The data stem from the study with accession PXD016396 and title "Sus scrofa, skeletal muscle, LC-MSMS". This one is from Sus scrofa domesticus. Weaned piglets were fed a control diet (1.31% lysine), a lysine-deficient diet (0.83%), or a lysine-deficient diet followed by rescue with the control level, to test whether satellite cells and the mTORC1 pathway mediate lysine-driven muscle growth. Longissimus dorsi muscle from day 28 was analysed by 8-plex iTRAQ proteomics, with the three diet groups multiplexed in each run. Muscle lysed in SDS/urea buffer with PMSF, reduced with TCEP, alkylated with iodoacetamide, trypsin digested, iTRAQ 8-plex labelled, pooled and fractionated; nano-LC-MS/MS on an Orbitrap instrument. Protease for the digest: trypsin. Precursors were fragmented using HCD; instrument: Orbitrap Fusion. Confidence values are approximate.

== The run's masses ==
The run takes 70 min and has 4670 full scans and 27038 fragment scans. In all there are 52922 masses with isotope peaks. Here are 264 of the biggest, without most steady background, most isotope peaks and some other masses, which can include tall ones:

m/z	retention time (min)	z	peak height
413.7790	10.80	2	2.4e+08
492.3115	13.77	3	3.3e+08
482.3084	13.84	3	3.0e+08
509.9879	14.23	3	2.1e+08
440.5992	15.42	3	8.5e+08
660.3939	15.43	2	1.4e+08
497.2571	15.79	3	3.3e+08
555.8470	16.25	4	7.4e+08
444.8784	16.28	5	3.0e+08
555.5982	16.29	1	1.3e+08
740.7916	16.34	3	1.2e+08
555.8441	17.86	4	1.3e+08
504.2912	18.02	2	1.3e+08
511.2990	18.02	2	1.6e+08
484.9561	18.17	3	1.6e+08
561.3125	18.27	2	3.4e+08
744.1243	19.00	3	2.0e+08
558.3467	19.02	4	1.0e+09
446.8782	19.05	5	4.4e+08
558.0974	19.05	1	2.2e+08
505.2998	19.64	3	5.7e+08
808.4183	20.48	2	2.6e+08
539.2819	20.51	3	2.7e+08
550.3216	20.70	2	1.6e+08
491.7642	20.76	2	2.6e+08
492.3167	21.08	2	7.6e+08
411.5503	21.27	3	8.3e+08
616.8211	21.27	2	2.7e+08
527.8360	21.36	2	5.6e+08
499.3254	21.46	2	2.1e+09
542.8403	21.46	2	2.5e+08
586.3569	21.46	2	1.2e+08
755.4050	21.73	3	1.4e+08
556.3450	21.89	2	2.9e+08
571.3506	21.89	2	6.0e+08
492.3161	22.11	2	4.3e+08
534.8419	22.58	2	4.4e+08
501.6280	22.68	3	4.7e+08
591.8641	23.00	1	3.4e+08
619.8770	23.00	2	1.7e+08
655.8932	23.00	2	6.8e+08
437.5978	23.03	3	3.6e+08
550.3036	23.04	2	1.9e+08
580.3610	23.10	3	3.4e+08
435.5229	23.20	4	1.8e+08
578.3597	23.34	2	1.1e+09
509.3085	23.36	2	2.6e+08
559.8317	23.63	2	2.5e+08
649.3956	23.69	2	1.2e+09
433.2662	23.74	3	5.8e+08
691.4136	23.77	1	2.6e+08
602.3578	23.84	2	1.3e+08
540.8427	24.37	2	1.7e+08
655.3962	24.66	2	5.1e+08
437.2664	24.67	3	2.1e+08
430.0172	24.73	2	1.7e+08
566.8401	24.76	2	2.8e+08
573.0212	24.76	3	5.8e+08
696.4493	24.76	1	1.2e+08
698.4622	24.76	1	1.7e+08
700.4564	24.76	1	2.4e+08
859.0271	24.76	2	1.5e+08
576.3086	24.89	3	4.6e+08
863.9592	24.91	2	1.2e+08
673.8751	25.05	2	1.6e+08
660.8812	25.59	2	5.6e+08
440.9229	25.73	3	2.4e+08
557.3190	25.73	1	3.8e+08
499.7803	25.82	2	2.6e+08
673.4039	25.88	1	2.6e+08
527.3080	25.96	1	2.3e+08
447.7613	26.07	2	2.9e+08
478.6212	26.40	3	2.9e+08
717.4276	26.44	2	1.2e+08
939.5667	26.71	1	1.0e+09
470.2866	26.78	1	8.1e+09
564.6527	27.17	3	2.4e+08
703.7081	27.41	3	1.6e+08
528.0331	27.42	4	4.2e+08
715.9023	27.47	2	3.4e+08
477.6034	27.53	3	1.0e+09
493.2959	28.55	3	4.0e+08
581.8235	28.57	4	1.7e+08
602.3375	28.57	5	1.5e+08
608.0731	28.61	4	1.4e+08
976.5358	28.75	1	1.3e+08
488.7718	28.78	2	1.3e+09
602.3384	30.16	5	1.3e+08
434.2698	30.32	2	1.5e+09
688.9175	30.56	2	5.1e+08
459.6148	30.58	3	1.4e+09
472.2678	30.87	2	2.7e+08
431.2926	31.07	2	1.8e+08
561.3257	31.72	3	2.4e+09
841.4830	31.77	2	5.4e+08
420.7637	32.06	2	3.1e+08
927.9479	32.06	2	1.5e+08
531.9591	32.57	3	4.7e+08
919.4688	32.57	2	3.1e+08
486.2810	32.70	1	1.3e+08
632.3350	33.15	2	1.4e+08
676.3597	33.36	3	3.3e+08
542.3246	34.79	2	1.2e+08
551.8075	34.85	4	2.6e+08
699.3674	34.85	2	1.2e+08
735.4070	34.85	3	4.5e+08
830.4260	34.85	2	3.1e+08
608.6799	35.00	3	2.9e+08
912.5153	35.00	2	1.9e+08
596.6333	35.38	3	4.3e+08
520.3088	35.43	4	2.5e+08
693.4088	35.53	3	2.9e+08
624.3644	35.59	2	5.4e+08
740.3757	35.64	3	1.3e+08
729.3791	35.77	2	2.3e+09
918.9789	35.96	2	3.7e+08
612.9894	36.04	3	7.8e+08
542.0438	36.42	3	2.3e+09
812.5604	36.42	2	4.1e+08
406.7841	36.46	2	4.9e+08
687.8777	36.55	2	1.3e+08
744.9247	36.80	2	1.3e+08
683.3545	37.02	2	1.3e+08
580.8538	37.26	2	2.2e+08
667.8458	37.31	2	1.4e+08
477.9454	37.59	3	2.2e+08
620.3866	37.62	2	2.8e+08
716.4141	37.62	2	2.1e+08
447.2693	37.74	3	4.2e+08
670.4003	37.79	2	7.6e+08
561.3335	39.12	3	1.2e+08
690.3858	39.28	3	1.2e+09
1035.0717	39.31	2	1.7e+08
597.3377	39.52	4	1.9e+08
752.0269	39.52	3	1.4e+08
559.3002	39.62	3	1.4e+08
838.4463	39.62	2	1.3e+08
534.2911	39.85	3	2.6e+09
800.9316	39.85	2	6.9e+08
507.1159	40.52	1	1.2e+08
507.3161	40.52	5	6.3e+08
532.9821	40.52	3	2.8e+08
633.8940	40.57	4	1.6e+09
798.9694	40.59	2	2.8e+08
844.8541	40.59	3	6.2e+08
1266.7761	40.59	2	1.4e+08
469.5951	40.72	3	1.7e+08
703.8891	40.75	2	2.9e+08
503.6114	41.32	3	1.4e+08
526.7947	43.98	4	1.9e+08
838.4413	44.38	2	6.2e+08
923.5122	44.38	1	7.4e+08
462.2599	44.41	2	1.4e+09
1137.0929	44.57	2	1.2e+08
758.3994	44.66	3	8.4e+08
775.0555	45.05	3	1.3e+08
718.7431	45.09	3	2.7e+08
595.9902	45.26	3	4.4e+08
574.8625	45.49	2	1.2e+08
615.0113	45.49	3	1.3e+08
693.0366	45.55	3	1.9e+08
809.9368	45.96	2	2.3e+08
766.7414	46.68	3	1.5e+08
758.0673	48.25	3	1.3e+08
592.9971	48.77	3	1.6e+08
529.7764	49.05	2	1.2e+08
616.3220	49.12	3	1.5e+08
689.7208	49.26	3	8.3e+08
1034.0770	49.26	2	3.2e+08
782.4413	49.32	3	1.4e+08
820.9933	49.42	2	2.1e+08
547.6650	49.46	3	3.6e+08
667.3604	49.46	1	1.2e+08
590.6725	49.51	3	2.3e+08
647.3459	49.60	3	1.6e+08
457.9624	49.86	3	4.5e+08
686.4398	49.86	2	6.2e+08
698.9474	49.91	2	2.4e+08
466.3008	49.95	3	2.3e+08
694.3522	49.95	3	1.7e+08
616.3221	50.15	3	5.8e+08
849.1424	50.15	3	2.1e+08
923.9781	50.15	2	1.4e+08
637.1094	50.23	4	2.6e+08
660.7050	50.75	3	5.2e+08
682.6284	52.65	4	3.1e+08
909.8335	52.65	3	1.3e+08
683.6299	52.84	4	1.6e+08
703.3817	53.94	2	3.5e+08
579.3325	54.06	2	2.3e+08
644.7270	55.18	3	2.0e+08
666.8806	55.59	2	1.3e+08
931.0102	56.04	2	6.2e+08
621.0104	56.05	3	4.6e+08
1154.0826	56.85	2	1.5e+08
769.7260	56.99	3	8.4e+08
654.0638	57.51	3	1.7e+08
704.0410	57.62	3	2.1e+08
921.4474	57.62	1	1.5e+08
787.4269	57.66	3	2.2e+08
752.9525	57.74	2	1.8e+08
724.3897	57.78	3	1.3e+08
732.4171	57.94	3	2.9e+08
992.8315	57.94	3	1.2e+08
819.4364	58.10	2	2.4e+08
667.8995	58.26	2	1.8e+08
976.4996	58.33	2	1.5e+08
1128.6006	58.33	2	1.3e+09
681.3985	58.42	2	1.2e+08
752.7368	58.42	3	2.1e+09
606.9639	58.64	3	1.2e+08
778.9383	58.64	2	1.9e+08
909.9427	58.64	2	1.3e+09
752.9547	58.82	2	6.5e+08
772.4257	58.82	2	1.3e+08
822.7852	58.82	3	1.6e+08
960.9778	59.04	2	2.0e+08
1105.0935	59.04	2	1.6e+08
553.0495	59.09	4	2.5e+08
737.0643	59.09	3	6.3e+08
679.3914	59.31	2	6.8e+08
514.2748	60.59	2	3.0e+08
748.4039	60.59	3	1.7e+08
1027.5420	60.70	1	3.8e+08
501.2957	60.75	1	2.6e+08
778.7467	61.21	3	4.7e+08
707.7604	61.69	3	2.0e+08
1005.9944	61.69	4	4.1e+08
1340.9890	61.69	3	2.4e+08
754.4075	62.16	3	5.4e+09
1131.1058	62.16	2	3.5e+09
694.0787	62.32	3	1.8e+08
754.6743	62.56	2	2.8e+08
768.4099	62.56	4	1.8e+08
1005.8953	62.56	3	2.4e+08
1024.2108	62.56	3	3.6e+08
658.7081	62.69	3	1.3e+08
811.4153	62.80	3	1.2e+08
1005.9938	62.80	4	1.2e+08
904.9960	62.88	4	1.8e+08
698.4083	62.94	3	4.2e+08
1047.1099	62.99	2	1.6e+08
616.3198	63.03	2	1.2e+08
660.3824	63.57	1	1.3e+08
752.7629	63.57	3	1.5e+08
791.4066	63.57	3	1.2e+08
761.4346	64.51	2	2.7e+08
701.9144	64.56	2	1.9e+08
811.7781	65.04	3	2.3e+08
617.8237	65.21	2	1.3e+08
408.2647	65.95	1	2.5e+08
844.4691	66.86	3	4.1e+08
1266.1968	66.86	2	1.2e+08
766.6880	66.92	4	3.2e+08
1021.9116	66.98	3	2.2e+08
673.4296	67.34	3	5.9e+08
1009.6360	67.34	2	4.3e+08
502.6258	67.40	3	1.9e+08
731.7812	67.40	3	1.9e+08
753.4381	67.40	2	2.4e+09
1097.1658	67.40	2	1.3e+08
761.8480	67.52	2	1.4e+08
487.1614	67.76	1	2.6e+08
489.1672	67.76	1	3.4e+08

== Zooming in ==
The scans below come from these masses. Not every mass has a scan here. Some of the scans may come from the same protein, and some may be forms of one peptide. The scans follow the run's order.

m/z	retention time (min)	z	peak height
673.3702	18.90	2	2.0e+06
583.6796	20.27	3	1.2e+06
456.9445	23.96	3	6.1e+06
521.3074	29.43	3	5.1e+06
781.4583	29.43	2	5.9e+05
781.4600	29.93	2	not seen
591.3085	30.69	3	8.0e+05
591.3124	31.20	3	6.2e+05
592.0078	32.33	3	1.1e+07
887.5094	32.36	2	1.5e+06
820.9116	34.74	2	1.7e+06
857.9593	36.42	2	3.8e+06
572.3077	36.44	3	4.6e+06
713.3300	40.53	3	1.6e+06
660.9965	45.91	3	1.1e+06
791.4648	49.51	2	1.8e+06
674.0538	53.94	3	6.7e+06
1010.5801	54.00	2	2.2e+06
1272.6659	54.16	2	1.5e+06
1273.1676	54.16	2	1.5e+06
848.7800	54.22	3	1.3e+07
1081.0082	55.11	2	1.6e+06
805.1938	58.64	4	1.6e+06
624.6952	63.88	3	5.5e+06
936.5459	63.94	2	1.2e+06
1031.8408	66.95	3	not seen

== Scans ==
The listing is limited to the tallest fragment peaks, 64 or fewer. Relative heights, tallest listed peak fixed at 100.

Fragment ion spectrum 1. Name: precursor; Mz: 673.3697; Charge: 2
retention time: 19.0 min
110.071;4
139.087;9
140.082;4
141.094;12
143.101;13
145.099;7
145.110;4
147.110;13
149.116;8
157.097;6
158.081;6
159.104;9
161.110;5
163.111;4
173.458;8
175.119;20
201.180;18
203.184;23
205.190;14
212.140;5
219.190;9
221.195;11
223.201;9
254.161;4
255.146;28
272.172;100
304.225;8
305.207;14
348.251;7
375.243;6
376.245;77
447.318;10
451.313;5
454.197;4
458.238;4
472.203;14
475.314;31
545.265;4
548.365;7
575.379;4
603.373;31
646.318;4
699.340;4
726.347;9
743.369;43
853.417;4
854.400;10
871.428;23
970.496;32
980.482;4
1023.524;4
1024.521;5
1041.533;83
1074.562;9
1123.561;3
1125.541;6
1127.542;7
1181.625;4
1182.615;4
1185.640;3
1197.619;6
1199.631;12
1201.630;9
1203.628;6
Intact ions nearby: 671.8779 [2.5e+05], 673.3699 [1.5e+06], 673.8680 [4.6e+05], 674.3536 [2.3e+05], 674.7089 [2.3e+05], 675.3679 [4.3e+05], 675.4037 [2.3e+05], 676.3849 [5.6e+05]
Matched peaks: 175.119 -> y1 +R | 272.172 -> y2 +P | 458.238 -> y4 +GE | 545.265 -> y5 +S | 646.318 -> y6 +T | 743.369 -> y7 +P | 871.428 -> y8 +Q | 970.496 -> y9 +V | 376.245 -> b1 +(itraq8)-A | 475.314 -> b2 +V | 603.373 -> b3 +Q | 1074.562 -> b8 | 254.161 -> y2-H2O | 255.146 -> y2-NH3 | 726.347 -> y7-NH3 | 853.417 -> y8-H2O | 854.400 -> y8-NH3 | 348.251 -> a1 | 447.318 -> a2 | 575.379 -> a3 | 472.203 -> int PTSGE
Peptide: (itraq8)-AVQPTSGEPR (prob. 0.99)

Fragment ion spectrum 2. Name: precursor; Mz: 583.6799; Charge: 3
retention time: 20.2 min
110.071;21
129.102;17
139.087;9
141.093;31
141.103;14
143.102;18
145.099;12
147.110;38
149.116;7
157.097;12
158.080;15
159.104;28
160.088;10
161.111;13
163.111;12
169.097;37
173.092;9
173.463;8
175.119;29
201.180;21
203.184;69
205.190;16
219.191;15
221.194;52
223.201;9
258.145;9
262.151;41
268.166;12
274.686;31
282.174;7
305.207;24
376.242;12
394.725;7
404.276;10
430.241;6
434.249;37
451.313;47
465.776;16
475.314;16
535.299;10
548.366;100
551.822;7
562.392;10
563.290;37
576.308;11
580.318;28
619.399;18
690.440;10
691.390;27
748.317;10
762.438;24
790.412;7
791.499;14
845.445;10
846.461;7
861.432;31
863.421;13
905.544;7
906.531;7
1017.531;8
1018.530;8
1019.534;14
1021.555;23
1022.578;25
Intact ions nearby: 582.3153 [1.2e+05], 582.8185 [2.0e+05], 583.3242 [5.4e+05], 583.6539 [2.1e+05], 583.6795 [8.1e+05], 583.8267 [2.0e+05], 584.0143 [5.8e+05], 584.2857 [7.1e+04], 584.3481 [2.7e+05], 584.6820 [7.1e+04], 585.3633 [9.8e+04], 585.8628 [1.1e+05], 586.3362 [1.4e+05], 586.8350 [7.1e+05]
Matched peaks: 451.313 -> y1 +K(itraq8) | 548.366 -> y2 +P | 274.686 -> y2++ | 619.399 -> y3 +A | 690.440 -> y4 +A | 691.390 -> b3 +EEK(itraq8) | 394.725 -> b4++ +P | 430.241 -> b5++ +A | 305.207 -> cleaved tag
Peptide: EEK(itraq8)PAVTAAPK(itraq8) (prob. 0.99)

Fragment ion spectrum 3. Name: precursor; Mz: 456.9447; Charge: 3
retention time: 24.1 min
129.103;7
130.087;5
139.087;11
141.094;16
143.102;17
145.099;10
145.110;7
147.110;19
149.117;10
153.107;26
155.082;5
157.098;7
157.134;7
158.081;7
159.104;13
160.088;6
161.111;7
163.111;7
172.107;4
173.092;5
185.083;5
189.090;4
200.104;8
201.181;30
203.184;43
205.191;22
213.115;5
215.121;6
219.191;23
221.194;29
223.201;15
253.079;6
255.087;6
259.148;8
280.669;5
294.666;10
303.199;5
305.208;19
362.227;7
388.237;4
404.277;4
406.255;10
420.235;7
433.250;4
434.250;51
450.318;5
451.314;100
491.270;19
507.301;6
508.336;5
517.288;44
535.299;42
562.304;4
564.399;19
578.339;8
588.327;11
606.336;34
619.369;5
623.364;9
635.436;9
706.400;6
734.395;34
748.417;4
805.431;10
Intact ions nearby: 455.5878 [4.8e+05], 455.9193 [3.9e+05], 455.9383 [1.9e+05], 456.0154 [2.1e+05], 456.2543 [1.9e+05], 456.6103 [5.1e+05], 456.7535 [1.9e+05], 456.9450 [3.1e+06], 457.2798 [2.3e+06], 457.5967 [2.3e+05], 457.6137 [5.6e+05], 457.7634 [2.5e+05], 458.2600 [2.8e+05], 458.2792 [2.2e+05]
Matched peaks: 451.314 -> y1 +K(itraq8) | 564.399 -> y2 +L | 635.436 -> y3 +A | 434.250 -> b1 +(itraq8)-E | 535.299 -> b2 +T | 606.336 -> b3 +A | 734.395 -> b4 +Q | 805.431 -> b5 +A | 517.288 -> b2-H2O | 588.327 -> b3-H2O | 406.255 -> a1 | 507.301 -> a2 | 578.339 -> a3 | 706.400 -> a4 | 155.082 -> int TA-H2O | 172.107 -> int AQ-CO | 173.092 -> int TA | 200.104 -> int AQ
Peptide: (itraq8)-ETAQALK(itraq8) (prob. 0.75) / (itraq8)-ETAQAIK(itraq8) (prob. 0.25)

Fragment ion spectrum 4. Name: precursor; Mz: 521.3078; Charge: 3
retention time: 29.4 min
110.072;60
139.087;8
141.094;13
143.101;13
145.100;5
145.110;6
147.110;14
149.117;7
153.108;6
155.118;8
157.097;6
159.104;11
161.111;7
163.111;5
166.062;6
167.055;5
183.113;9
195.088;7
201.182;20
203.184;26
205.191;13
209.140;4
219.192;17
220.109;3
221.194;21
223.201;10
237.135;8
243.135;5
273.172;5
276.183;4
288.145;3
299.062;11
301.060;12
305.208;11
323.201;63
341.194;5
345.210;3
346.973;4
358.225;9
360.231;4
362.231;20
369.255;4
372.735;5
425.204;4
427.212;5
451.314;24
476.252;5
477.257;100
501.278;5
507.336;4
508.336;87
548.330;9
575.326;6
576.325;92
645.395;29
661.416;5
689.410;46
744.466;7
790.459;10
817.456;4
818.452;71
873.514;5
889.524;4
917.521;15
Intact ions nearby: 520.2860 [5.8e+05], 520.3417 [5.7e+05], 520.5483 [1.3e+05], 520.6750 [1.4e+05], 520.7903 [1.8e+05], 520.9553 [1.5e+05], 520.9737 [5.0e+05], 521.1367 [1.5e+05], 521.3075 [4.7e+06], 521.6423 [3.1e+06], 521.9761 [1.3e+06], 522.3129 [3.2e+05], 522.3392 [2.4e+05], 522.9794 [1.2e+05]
Matched peaks: 451.314 -> y1 +K(itraq8) | 508.336 -> y2 +G | 645.395 -> y3 +H | 323.201 -> y3++ | 744.466 -> y4 +V | 372.735 -> y4++ | 873.514 -> y5 +E | 362.231 -> b1 +(itraq8)-G | 477.257 -> b2 +D | 576.325 -> b3 +V | 689.410 -> b4 +I | 818.452 -> b5 +E | 917.521 -> b6 +V | 548.330 -> a3 | 661.416 -> a4 | 790.459 -> a5 | 889.524 -> a6 | 195.088 -> int HG | 209.140 -> int VH-CO | 237.135 -> int VH | 243.135 -> int IE | 110.072 -> immonium H
Peptide: (itraq8)-GDVIEVHGK(itraq8) (prob. 0.99)

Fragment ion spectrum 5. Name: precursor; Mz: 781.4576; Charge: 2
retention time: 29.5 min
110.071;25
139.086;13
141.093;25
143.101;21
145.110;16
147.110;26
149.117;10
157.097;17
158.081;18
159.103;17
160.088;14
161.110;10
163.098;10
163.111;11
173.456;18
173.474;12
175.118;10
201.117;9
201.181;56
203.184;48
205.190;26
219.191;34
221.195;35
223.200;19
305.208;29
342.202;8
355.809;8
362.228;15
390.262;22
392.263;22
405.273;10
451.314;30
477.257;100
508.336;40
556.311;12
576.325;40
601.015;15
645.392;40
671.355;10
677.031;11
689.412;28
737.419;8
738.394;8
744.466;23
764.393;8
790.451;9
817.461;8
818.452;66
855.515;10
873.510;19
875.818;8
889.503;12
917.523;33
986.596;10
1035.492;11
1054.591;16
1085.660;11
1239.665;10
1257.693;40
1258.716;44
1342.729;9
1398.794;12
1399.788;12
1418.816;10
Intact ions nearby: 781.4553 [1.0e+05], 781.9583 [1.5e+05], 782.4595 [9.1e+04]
The same neutral mass as scan 4, at another charge and at about the same time. Recurring here: scan 4's b4, b5, b6, y1, y2, y3, y4 and y5.
Matched peaks: 451.314 -> y1 +K(itraq8) | 508.336 -> y2 +G | 645.392 -> y3 +H | 744.466 -> y4 +V | 873.510 -> y5 +E | 986.596 -> y6 +I | 1085.660 -> y7 +V | 362.228 -> b1 +(itraq8)-G | 477.257 -> b2 +D | 576.325 -> b3 +V | 689.412 -> b4 +I | 818.452 -> b5 +E | 917.523 -> b6 +V | 1054.591 -> b7 +H | 556.311 -> b8++ +G | 855.515 -> y5-H2O | 342.202 -> int VIE | 110.071 -> immonium H
Peptide: (itraq8)-GDVIEVHGK(itraq8) (prob. 0.99)

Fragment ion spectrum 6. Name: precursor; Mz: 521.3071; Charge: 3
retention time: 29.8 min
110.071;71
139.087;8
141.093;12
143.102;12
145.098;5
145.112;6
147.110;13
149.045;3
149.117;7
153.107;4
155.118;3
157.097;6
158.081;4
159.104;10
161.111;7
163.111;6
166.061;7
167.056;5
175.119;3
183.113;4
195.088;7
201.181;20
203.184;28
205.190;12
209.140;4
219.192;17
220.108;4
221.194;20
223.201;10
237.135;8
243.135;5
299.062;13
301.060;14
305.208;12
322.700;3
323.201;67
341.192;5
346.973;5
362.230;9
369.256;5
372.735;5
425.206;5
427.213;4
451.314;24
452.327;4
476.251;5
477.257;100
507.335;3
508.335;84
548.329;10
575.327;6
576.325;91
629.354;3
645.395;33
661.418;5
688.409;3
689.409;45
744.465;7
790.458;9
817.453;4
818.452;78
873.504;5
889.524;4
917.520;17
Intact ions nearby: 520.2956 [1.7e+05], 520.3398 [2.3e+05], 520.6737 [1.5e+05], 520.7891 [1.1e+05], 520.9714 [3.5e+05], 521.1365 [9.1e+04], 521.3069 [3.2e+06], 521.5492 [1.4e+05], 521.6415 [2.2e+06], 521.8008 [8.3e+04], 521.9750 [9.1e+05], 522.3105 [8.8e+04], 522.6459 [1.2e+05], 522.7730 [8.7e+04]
Same neutral mass as scan 5, at another charge and at about the same time. Recurring here: scan 5's b4, b5, b6, y1, y2, y3, y4 and y5.
Matched peaks: 451.314 -> y1 +K(itraq8) | 508.335 -> y2 +G | 645.395 -> y3 +H | 323.201 -> y3++ | 744.465 -> y4 +V | 372.735 -> y4++ | 873.504 -> y5 +E | 362.230 -> b1 +(itraq8)-G | 477.257 -> b2 +D | 576.325 -> b3 +V | 689.409 -> b4 +I | 818.452 -> b5 +E | 917.520 -> b6 +V | 548.329 -> a3 | 661.418 -> a4 | 790.458 -> a5 | 889.524 -> a6 | 195.088 -> int HG | 209.140 -> int VH-CO | 237.135 -> int VH | 243.135 -> int IE | 110.071 -> immonium H | 305.208 -> cleaved tag
Peptide: (itraq8)-GDVIEVHGK(itraq8) (prob. 0.99)

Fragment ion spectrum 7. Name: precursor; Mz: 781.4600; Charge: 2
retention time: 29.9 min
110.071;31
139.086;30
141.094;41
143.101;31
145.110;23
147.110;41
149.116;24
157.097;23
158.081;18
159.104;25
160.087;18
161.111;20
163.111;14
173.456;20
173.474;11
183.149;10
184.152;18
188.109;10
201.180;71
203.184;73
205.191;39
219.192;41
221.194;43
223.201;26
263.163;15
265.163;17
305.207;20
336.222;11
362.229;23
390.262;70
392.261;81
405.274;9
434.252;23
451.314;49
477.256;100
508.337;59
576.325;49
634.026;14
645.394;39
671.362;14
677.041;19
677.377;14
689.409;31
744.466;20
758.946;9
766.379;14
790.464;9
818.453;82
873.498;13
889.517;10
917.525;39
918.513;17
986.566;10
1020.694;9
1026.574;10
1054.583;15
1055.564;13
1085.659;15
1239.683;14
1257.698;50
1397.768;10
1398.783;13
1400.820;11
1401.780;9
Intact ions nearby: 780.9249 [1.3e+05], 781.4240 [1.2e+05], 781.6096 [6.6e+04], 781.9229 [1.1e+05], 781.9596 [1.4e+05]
The same neutral mass as scan 4, in a different charge state. Recurring here: scan 4's b4, b5, b6, y1, y2, y3, y4 and y5.
Matched peaks: 451.314 -> y1 +K(itraq8) | 508.337 -> y2 +G | 645.394 -> y3 +H | 744.466 -> y4 +V | 873.498 -> y5 +E | 1085.659 -> y7 +VI | 362.229 -> b1 +(itraq8)-G | 477.256 -> b2 +D | 576.325 -> b3 +V | 689.409 -> b4 +I | 818.453 -> b5 +E | 917.525 -> b6 +V | 1054.583 -> b7 +H | 110.071 -> immonium H
Peptide: (itraq8)-GDVIEVHGK(itraq8) (prob. 0.99)

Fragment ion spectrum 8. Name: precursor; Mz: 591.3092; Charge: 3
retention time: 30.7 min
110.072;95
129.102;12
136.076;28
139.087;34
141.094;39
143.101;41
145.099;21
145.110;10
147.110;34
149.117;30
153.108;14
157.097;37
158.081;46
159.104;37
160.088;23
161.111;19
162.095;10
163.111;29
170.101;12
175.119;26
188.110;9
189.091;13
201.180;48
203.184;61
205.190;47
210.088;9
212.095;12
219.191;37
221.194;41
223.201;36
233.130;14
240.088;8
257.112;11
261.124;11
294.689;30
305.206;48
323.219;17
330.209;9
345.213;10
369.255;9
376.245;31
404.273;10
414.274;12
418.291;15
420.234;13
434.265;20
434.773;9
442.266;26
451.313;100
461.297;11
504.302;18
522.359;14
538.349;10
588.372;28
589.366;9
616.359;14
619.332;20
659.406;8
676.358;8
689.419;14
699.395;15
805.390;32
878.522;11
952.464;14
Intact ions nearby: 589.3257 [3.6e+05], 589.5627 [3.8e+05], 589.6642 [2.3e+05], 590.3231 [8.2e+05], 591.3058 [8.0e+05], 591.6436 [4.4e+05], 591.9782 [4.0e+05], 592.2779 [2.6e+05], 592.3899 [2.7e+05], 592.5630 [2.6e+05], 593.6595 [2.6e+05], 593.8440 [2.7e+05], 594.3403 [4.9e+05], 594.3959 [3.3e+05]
Matched peaks: 451.313 -> y1 +K(itraq8) | 588.372 -> y2 +H | 294.689 -> y2++ | 689.419 -> y3 +T | 345.213 -> y3++ | 376.245 -> b1 +(itraq8)-A | 504.302 -> b2 +Q | 619.332 -> b3 +N(deam) | 676.358 -> b4 +G | 805.390 -> b5 +E | 952.464 -> b6 +F | 110.072 -> immonium H
Peptide: (itraq8)-AQN(deam)GEFMTHK(itraq8) (prob. 0.99)

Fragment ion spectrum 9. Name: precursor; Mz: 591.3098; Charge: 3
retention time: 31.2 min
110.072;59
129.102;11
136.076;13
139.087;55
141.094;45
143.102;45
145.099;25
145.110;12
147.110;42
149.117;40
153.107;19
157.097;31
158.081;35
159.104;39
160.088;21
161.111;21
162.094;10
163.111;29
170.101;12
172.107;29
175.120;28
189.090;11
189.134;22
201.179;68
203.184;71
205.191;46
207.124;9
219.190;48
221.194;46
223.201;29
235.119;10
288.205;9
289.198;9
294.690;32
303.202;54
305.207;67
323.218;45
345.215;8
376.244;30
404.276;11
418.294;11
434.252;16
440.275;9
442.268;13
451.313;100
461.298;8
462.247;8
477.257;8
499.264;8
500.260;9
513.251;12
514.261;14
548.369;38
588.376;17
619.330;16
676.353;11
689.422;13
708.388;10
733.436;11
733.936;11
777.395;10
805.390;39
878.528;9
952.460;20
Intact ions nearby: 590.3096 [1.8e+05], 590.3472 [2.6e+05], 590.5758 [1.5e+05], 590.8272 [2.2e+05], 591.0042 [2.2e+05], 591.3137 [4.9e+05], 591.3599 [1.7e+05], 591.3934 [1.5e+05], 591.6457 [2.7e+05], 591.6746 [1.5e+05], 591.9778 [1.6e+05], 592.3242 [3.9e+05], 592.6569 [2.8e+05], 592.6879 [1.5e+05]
Same precursor as scan 8 and at about the same time. Recurring here: scan 8's b4, b5, b6, y1, y2, y2++, y3 and y3++.
Matched peaks: 451.313 -> y1 +K(itraq8) | 588.376 -> y2 +H | 294.690 -> y2++ | 689.422 -> y3 +T | 345.215 -> y3++ | 376.244 -> b1 +(itraq8)-A | 619.330 -> b3 +QN(deam) | 676.353 -> b4 +G | 805.390 -> b5 +E | 952.460 -> b6 +F | 777.395 -> a5 | 110.072 -> immonium H
Peptide: (itraq8)-AQN(deam)GEFMTHK(itraq8) (prob. 0.98)

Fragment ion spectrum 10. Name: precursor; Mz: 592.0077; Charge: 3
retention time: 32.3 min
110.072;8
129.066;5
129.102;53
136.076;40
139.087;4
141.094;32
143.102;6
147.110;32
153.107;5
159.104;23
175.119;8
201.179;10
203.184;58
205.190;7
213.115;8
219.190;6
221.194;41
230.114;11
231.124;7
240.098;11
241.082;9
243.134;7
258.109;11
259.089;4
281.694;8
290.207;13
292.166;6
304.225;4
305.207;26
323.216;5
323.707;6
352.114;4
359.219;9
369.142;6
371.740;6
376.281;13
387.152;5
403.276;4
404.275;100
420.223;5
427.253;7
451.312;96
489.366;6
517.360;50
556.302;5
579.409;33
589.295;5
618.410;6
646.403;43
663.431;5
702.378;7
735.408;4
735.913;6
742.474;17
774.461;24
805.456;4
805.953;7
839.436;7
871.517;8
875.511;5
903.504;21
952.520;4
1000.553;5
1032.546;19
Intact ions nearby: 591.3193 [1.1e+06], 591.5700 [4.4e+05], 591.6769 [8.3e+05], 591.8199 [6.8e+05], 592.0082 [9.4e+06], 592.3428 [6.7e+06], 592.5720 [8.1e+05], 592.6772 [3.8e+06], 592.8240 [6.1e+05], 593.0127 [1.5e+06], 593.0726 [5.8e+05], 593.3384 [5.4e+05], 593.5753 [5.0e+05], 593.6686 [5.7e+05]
Matched peaks: -
Peptide: no confident match

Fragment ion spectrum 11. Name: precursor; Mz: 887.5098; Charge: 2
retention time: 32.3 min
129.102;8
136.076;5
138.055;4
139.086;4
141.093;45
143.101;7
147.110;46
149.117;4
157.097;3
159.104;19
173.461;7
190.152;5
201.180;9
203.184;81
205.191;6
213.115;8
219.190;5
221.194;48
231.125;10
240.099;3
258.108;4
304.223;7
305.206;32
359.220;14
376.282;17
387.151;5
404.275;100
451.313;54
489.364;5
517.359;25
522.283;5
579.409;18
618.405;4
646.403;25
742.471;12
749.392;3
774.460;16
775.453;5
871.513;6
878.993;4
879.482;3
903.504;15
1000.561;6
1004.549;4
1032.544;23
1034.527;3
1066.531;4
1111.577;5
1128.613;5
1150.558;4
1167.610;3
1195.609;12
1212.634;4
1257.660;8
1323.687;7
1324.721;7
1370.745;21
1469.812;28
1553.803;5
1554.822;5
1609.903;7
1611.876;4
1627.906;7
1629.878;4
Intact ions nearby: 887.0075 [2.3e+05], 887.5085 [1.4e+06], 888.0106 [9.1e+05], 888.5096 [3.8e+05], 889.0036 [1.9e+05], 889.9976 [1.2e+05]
Matched peaks: 451.313 -> y1 +K(itraq8) | 903.504 -> y5 | 1128.613 -> y7 +PQ | 1257.660 -> y8 +E | 1370.745 -> y9 +I | 404.275 -> b1 +(itraq8)-V | 517.359 -> b2 +I | 646.403 -> b3 +E | 871.513 -> b5 +PQ | 1323.687 -> b9 | 1111.577 -> y7-NH3 | 376.282 -> a1 | 489.364 -> a2 | 618.405 -> a3 | 878.993 -> precursor-NH3++ | 305.206 -> cleaved tag
Peptide: (itraq8)-VIEPQDIH(ox)AK(itraq8) (prob. 0.30) / (itraq8)-VIEQPDIH(ox)AK(itraq8) (prob. 0.05)

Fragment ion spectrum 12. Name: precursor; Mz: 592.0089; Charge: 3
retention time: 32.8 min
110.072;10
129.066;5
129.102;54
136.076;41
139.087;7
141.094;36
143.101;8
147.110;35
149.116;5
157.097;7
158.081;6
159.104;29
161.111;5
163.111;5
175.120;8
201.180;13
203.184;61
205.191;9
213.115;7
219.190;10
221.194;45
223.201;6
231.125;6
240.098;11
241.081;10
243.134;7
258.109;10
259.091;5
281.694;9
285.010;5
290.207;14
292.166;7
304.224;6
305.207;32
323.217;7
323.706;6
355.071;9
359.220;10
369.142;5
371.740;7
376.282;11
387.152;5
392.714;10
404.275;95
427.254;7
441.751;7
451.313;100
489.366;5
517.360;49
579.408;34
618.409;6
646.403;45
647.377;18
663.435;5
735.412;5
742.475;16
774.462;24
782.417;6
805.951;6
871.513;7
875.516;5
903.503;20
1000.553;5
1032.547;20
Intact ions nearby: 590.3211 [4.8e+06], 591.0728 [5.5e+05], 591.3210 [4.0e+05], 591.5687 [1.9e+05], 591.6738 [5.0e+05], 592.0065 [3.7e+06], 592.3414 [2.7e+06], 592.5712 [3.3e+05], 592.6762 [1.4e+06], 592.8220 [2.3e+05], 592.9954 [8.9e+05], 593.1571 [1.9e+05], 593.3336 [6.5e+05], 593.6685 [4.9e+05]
Matched peaks: -
Peptide: no confident match

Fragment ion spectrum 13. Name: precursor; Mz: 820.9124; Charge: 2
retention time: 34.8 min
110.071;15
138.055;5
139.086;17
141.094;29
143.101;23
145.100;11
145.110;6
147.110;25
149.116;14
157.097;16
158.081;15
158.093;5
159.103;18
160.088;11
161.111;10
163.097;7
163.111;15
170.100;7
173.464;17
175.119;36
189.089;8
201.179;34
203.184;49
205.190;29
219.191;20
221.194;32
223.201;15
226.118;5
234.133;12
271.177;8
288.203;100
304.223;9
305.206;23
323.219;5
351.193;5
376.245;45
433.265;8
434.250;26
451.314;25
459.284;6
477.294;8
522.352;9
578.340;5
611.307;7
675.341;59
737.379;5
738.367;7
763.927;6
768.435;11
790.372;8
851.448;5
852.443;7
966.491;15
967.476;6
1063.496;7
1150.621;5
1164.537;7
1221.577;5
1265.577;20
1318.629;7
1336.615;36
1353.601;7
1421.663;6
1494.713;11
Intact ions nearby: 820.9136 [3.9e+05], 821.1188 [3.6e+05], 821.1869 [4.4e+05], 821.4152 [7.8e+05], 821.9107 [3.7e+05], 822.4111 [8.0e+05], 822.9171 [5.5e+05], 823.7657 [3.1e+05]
Matched peaks: 175.119 -> y1 +R | 288.203 -> y2 +L | 675.341 -> y6 | 790.372 -> y7 +D | 1063.496 -> y9 +C(cam)L | 1164.537 -> y10 +T | 1265.577 -> y11 +T | 376.245 -> b1 +(itraq8)-A | 477.294 -> b2 +T | 578.340 -> b3 +T | 738.367 -> b4 +C(cam) | 851.448 -> b5 +L | 966.491 -> b6 +D | 1353.601 -> b10 | 158.093 -> y1-NH3 | 271.177 -> y2-NH3 | 459.284 -> b2-H2O | 1221.577 -> b9-NH3 | 1336.615 -> b10-NH3
Peptide: (itraq8)-ATTC(cam)LDGSQDLR (prob. 0.99)

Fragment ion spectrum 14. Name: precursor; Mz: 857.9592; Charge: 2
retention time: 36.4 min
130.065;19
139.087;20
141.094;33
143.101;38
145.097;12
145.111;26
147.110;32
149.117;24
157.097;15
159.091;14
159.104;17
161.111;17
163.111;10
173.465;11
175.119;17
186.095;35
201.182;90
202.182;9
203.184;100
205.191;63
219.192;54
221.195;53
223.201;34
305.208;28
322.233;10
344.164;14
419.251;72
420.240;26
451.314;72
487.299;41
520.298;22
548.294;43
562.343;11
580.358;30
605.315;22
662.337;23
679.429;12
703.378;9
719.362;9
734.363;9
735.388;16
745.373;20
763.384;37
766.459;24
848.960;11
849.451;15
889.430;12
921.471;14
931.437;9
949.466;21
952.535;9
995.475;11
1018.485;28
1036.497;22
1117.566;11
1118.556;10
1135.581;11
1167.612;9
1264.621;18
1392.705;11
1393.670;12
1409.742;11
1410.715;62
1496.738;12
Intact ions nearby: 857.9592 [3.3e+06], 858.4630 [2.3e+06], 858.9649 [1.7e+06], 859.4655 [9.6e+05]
Matched peaks: 451.314 -> y1 +K(itraq8) | 580.358 -> y2 +E | 679.429 -> y3 +V | 766.459 -> y4 +S | 952.535 -> y5 +W | 1167.612 -> y8 +GGT | 419.251 -> b1 +(itraq8)-N | 548.294 -> b2 +E | 605.315 -> b3 +G | 662.337 -> b4 +G | 763.384 -> b5 +T | 949.466 -> b6 +W | 1036.497 -> b7 +S | 1135.581 -> b8 +V | 1264.621 -> b9 +E | 562.343 -> y2-H2O | 745.373 -> b5-H2O | 931.437 -> b6-H2O | 1018.485 -> b7-H2O | 1117.566 -> b8-H2O | 1118.556 -> b8-NH3 | 520.298 -> a2 | 735.388 -> a5 | 921.471 -> a6 | 848.960 -> precursor-H2O++ | 849.451 -> precursor-NH3++ | 159.091 -> immonium W
Peptide: (itraq8)-NEGGTWSVEK(itraq8) (prob. 0.99)

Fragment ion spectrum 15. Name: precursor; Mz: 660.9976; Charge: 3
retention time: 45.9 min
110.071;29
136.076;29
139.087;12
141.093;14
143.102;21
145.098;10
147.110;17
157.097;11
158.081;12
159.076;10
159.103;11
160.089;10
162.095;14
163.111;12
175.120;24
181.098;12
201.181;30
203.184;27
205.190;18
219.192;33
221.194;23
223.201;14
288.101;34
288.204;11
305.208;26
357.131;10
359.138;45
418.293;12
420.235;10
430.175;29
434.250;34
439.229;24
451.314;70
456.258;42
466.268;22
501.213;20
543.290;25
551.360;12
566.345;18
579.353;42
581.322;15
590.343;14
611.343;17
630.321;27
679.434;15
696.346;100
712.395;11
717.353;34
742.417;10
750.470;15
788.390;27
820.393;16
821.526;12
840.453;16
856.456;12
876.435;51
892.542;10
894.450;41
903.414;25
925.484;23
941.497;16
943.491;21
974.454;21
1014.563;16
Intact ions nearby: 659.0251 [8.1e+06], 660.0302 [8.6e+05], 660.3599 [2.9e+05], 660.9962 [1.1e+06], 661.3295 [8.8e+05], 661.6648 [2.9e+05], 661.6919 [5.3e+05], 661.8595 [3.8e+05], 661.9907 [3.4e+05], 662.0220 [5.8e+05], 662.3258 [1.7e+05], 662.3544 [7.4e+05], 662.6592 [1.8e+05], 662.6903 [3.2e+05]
Matched peaks: 175.120 -> y1 +R | 456.258 -> y4 +PPS | 543.290 -> y5 +S | 630.321 -> y6 +S | 717.353 -> y7 +S | 788.390 -> y8 +A | 903.414 -> y9 +D | 974.454 -> y10 +A | 434.250 -> b1 +(itraq8)-E | 581.322 -> b2 +F | 696.346 -> b3 +D | 894.450 -> b5 +PT | 439.229 -> y4-NH3 | 876.435 -> b5-H2O
Peptide: (itraq8)-EFDPTIADASSSPPSR (prob. 0.99)

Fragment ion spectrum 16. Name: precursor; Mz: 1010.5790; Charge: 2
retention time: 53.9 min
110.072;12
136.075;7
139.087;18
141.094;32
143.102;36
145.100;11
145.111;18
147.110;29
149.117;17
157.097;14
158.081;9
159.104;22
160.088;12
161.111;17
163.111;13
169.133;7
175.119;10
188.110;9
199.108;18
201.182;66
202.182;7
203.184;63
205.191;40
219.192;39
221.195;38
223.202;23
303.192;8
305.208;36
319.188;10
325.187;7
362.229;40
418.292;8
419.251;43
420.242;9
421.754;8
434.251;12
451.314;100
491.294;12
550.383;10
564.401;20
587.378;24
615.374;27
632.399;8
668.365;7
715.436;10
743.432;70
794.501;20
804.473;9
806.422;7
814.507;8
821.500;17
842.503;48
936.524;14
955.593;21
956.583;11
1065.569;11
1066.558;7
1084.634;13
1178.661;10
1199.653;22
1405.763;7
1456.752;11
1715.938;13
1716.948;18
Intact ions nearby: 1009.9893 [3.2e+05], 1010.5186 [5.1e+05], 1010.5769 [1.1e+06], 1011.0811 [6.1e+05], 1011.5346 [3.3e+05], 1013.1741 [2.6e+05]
Matched peaks: 451.314 -> y1 +K(itraq8) | 564.401 -> y2 +L | 821.500 -> y4 +QE | 936.524 -> y5 +D | 1065.569 -> y6 +E | 1178.661 -> y7 +L | 1405.763 -> y9 +QV | 362.229 -> b1 +(itraq8)-G | 419.251 -> b2 +G | 615.374 -> b4 +PV | 743.432 -> b5 +Q | 842.503 -> b6 +V | 955.593 -> b7 +L | 1084.634 -> b8 +E | 1199.653 -> b9 +D | 1456.752 -> b11 +QE | 804.473 -> y4-NH3 | 587.378 -> a4 | 715.436 -> a5 | 814.507 -> a6 | 325.187 -> int PVQ
Peptide: (itraq8)-GGPVQVLEDQELK(itraq8) (prob. 0.99)

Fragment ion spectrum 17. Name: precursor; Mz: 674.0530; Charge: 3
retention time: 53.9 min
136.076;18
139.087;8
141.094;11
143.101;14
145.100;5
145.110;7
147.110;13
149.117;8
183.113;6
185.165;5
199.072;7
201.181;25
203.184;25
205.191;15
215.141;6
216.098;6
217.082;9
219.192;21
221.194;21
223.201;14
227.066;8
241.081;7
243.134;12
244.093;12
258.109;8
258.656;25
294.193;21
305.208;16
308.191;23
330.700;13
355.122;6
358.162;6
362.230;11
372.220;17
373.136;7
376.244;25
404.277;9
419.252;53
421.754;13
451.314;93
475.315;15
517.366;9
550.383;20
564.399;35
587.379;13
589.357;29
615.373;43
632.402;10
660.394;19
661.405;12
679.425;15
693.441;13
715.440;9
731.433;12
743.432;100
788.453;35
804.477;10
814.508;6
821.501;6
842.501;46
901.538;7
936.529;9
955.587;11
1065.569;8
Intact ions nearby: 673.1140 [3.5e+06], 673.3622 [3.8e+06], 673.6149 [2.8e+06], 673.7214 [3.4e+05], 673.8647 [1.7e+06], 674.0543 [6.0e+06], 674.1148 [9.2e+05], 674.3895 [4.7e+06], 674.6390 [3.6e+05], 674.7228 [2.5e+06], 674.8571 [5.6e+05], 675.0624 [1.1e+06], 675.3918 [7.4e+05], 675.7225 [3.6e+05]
Same neutral mass as scan 16, in a different charge state and at about the same time. Shared peaks include scan 16's b5, b6, b7, y1, y2, y4, y5 and y6.
Matched peaks: 451.314 -> y1 +K(itraq8) | 564.399 -> y2 +L | 693.441 -> y3 +E | 821.501 -> y4 +Q | 936.529 -> y5 +D | 1065.569 -> y6 +E | 362.230 -> b1 +(itraq8)-G | 419.252 -> b2 +G | 615.373 -> b4 +PV | 743.432 -> b5 +Q | 842.501 -> b6 +V | 955.587 -> b7 +L | 804.477 -> y4-NH3 | 587.379 -> a4 | 715.440 -> a5 | 814.508 -> a6 | 355.122 -> int EDQ-H2O | 358.162 -> int LED | 373.136 -> int EDQ
Peptide: (itraq8)-GGPVQVLEDQELK(itraq8) (prob. 0.99)

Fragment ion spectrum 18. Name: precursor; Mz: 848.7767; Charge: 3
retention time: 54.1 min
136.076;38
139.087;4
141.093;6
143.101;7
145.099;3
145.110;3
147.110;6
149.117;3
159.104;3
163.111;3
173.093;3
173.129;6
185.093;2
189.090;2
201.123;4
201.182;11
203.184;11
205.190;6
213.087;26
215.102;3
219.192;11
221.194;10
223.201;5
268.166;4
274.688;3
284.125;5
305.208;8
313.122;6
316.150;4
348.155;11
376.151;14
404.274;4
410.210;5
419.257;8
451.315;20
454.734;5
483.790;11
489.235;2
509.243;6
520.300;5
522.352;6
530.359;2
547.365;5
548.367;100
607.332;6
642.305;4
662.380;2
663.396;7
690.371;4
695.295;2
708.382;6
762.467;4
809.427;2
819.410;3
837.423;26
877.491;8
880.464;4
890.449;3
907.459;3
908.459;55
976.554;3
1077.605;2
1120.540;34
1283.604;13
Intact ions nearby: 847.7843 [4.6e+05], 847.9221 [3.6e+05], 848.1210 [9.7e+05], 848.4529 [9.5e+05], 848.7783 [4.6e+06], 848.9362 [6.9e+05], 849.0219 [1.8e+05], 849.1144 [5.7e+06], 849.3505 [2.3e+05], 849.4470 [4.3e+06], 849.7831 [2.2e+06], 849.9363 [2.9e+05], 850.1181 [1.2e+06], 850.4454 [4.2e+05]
Matched peaks: 451.315 -> y1 +K(itraq8) | 548.367 -> y2 +P | 274.688 -> y2++ | 663.396 -> y3 +D | 762.467 -> y4 +V | 877.491 -> y5 +D | 976.554 -> y6 +V | 1077.605 -> y7 +T | 419.257 -> b1 +(itraq8)-N | 520.300 -> b2 +T | 607.332 -> b3 +S | 708.382 -> b4 +T | 837.423 -> b5 +E | 908.459 -> b6 +A | 1120.540 -> b8 +PD | 1283.604 -> b9 +Y | 530.359 -> y2-H2O | 690.371 -> b4-H2O | 819.410 -> b5-H2O | 890.449 -> b6-H2O | 809.427 -> a5 | 880.464 -> a6 | 173.093 -> int AT | 173.129 -> int TV-CO | 185.093 -> int PD-CO | 201.123 -> int TV | 213.087 -> int PD | 215.102 -> int VD | 284.125 -> int APD | 316.150 -> int TVD | 376.151 -> int PDY | 489.235 -> int PDYL | 136.076 -> immonium Y
Peptide: (itraq8)-NTSTEAPDYLATVDVDPK(itraq8) (prob. 0.99)

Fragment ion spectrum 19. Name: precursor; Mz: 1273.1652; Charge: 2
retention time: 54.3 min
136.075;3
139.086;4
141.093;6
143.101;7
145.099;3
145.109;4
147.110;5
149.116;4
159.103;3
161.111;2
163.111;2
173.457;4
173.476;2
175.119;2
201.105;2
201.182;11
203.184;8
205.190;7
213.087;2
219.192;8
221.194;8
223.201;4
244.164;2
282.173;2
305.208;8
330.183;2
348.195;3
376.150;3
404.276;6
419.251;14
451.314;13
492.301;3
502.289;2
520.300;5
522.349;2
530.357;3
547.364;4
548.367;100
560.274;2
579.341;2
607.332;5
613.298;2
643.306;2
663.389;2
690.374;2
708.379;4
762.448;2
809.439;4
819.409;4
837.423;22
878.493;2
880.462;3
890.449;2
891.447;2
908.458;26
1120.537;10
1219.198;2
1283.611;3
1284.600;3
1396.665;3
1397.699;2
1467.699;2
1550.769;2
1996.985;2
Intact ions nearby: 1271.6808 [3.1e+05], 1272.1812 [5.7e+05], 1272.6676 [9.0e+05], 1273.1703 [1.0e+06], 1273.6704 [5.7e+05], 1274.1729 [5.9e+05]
Matched peaks: 451.314 -> y1 +K(itraq8) | 548.367 -> y2 +P | 663.389 -> y3 +D | 762.448 -> y4 +V | 419.251 -> b1 +(itraq8)-N | 520.300 -> b2 +T | 607.332 -> b3 +S | 708.379 -> b4 +T | 837.423 -> b5 +E | 908.458 -> b6 +A | 1120.537 -> b8 +PD | 1283.611 -> b9 +Y | 1396.665 -> b10 +L | 1467.699 -> b11 +A | 1996.985 -> b16 | 530.357 -> y2-H2O | 502.289 -> b2-H2O | 690.374 -> b4-H2O | 819.409 -> b5-H2O | 890.449 -> b6-H2O | 891.447 -> b6-NH3 | 1550.769 -> b12-H2O | 492.301 -> a2 | 579.341 -> a3 | 880.462 -> a6 | 213.087 -> int PD | 376.150 -> int PDY | 136.075 -> immonium Y
Peptide: (itraq8)-NTSTEAPDYLATVDVDPK(itraq8) picked at isotope +1 (prob. 0.99)

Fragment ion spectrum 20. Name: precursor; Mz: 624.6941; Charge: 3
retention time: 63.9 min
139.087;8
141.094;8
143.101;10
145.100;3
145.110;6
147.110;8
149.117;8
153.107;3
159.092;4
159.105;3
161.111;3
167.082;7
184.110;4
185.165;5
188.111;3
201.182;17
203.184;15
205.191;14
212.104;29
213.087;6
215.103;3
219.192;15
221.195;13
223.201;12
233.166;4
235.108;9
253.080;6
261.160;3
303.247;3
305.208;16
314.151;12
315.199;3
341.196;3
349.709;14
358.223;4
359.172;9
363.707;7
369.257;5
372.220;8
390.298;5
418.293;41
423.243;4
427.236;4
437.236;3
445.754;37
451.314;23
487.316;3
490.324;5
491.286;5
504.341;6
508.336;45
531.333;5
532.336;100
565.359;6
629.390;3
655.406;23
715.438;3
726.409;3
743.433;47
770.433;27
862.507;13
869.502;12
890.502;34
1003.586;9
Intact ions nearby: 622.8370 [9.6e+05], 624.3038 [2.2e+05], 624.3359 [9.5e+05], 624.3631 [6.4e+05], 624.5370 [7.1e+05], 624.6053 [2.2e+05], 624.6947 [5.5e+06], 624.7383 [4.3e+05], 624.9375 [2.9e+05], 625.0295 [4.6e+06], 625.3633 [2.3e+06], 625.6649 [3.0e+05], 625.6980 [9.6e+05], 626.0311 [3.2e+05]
Matched peaks: 451.314 -> y1 +K(itraq8) | 508.336 -> y2 +G | 655.406 -> y3 +F | 770.433 -> y4 +D | 869.502 -> y5 +V | 418.293 -> b1 +(itraq8)-L | 532.336 -> b2 +N | 629.390 -> b3 +P | 743.433 -> b4 +N | 890.502 -> b5 +F | 1003.586 -> b6 +L | 490.324 -> y2-H2O | 726.409 -> b4-NH3 | 390.298 -> a1 | 504.341 -> a2 | 715.438 -> a4 | 862.507 -> a5 | 212.104 -> int NP | 215.103 -> int VD | 233.166 -> int FL-CO | 261.160 -> int FL | 359.172 -> int PNF
Peptide: (itraq8)-LNPNFLVDFGK(itraq8) (prob. 0.99)

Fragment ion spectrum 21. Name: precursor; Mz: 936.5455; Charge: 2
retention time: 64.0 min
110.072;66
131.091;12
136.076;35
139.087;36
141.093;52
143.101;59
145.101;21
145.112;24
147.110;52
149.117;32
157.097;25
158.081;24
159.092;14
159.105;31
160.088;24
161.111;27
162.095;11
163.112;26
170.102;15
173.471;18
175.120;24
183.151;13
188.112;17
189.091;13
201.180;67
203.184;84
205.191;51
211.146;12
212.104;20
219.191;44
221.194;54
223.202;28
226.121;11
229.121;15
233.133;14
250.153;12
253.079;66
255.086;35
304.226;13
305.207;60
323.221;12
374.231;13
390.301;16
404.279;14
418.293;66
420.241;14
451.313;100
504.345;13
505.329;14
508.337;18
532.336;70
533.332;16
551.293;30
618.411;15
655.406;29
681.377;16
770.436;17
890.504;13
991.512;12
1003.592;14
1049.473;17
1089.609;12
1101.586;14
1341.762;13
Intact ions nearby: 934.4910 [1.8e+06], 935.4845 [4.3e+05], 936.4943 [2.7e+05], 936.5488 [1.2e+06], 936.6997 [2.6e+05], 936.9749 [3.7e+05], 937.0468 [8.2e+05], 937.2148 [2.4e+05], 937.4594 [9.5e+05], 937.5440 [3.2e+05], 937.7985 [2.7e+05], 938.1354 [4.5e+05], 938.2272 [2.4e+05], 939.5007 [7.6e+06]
Same neutral mass as scan 20, at another charge and at about the same time. The peaks in common include that scan's b1, b2, b5, b6, y1, y2, y3 and y4.
Matched peaks: 451.313 -> y1 +K(itraq8) | 508.337 -> y2 +G | 655.406 -> y3 +F | 770.436 -> y4 +D | 418.293 -> b1 +(itraq8)-L | 532.336 -> b2 +N | 890.504 -> b5 +PNF | 1003.592 -> b6 +L | 390.301 -> a1 | 504.345 -> a2
Peptide: (itraq8)-LNPNFLVDFGK(itraq8) (prob. 0.99)

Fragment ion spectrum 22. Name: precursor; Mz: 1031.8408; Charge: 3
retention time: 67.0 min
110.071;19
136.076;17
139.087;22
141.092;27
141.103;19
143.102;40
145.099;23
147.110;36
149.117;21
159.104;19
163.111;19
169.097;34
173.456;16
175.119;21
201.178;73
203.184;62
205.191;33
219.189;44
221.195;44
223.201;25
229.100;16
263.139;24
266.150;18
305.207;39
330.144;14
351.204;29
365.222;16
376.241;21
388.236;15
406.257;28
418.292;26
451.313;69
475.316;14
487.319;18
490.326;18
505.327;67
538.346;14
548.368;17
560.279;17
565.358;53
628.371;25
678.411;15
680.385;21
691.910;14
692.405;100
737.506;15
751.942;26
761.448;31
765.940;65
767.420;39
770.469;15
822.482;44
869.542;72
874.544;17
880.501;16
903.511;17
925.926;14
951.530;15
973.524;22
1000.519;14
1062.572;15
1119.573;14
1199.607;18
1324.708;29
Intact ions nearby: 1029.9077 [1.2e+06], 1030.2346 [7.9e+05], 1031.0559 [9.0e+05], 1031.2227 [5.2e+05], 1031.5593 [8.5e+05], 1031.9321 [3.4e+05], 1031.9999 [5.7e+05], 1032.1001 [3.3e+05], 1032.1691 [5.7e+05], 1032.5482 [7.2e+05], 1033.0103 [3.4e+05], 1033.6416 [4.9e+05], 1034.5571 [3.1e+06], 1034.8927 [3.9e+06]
Matched peaks: -
Peptide: no reliable match

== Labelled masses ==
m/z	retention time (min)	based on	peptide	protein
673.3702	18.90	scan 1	(itraq8)-AVQPTSGEPR	TLN2
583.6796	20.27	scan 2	EEK(itraq8)PAVTAAPK(itraq8)	CRYAB
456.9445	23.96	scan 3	(itraq8)-ETAQALK(itraq8) (I or L uncertain)	TLN2
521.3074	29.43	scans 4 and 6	(itraq8)-GDVIEVHGK(itraq8)	CRYAB
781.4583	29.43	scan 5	(itraq8)-GDVIEVHGK(itraq8)	CRYAB
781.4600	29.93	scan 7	(itraq8)-GDVIEVHGK(itraq8)	CRYAB
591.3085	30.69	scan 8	(itraq8)-AQN(deam)GEFMTHK(itraq8)	CALD1
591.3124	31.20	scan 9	(itraq8)-AQN(deam)GEFMTHK(itraq8)	CALD1
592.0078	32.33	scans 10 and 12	not assigned	-
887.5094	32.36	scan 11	(itraq8)-VIEPQDIH(ox)AK(itraq8) (only a guess)	SELENBP1, if the peptide is right
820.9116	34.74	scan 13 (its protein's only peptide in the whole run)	(itraq8)-ATTC(cam)LDGSQDLR	Histidine-rich glycoprotein (A0A8D1ISJ5) (rests on one peptide)
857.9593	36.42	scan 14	(itraq8)-NEGGTWSVEK(itraq8)	SELENBP1
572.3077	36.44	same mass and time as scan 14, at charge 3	(itraq8)-NEGGTWSVEK(itraq8)	SELENBP1
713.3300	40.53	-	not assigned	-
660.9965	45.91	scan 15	(itraq8)-EFDPTIADASSSPPSR	CALD1
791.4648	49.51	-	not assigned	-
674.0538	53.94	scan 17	(itraq8)-GGPVQVLEDQELK(itraq8)	SELENBP1
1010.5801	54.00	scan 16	(itraq8)-GGPVQVLEDQELK(itraq8)	SELENBP1
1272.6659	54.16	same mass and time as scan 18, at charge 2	(itraq8)-NTSTEAPDYLATVDVDPK(itraq8)	SELENBP1
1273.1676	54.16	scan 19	(itraq8)-NTSTEAPDYLATVDVDPK(itraq8) picked at isotope +1	SELENBP1
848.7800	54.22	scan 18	(itraq8)-NTSTEAPDYLATVDVDPK(itraq8)	SELENBP1
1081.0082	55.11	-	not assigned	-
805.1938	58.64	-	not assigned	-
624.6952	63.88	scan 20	(itraq8)-LNPNFLVDFGK(itraq8)	SELENBP1
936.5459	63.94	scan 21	(itraq8)-LNPNFLVDFGK(itraq8)	SELENBP1
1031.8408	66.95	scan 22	not assigned	-

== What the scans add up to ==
- Scans 1 and 3: 2 peptides of Talin 2 (TLN2, A0A8D1AWZ4). These scans cover residues 628-637 and 1125-1131 of its 2542 residues.
- Scans 2, 4, 5, 6 and 7: 2 peptides of Alpha-crystallin B chain (CRYAB, Q7M2W6). These scans cover residues 95-103 and 164-174 of its 175 residues.
- Scans 8, 9 and 15: 2 peptides of Caldesmon 1 (CALD1, A0A8D0S0Y4). These scans cover residues 190-205 and 573-582 of its 871 residues.
- Scans 14, 16, 17, 18, 19, 20 and 21: 4 peptides of Methanethiol oxidase (SELENBP1, A0A8D1G709). These scans cover residues 44-61, 289-298, 399-411 and 479-489 of its 513 residues. Scan 11 may belong here too.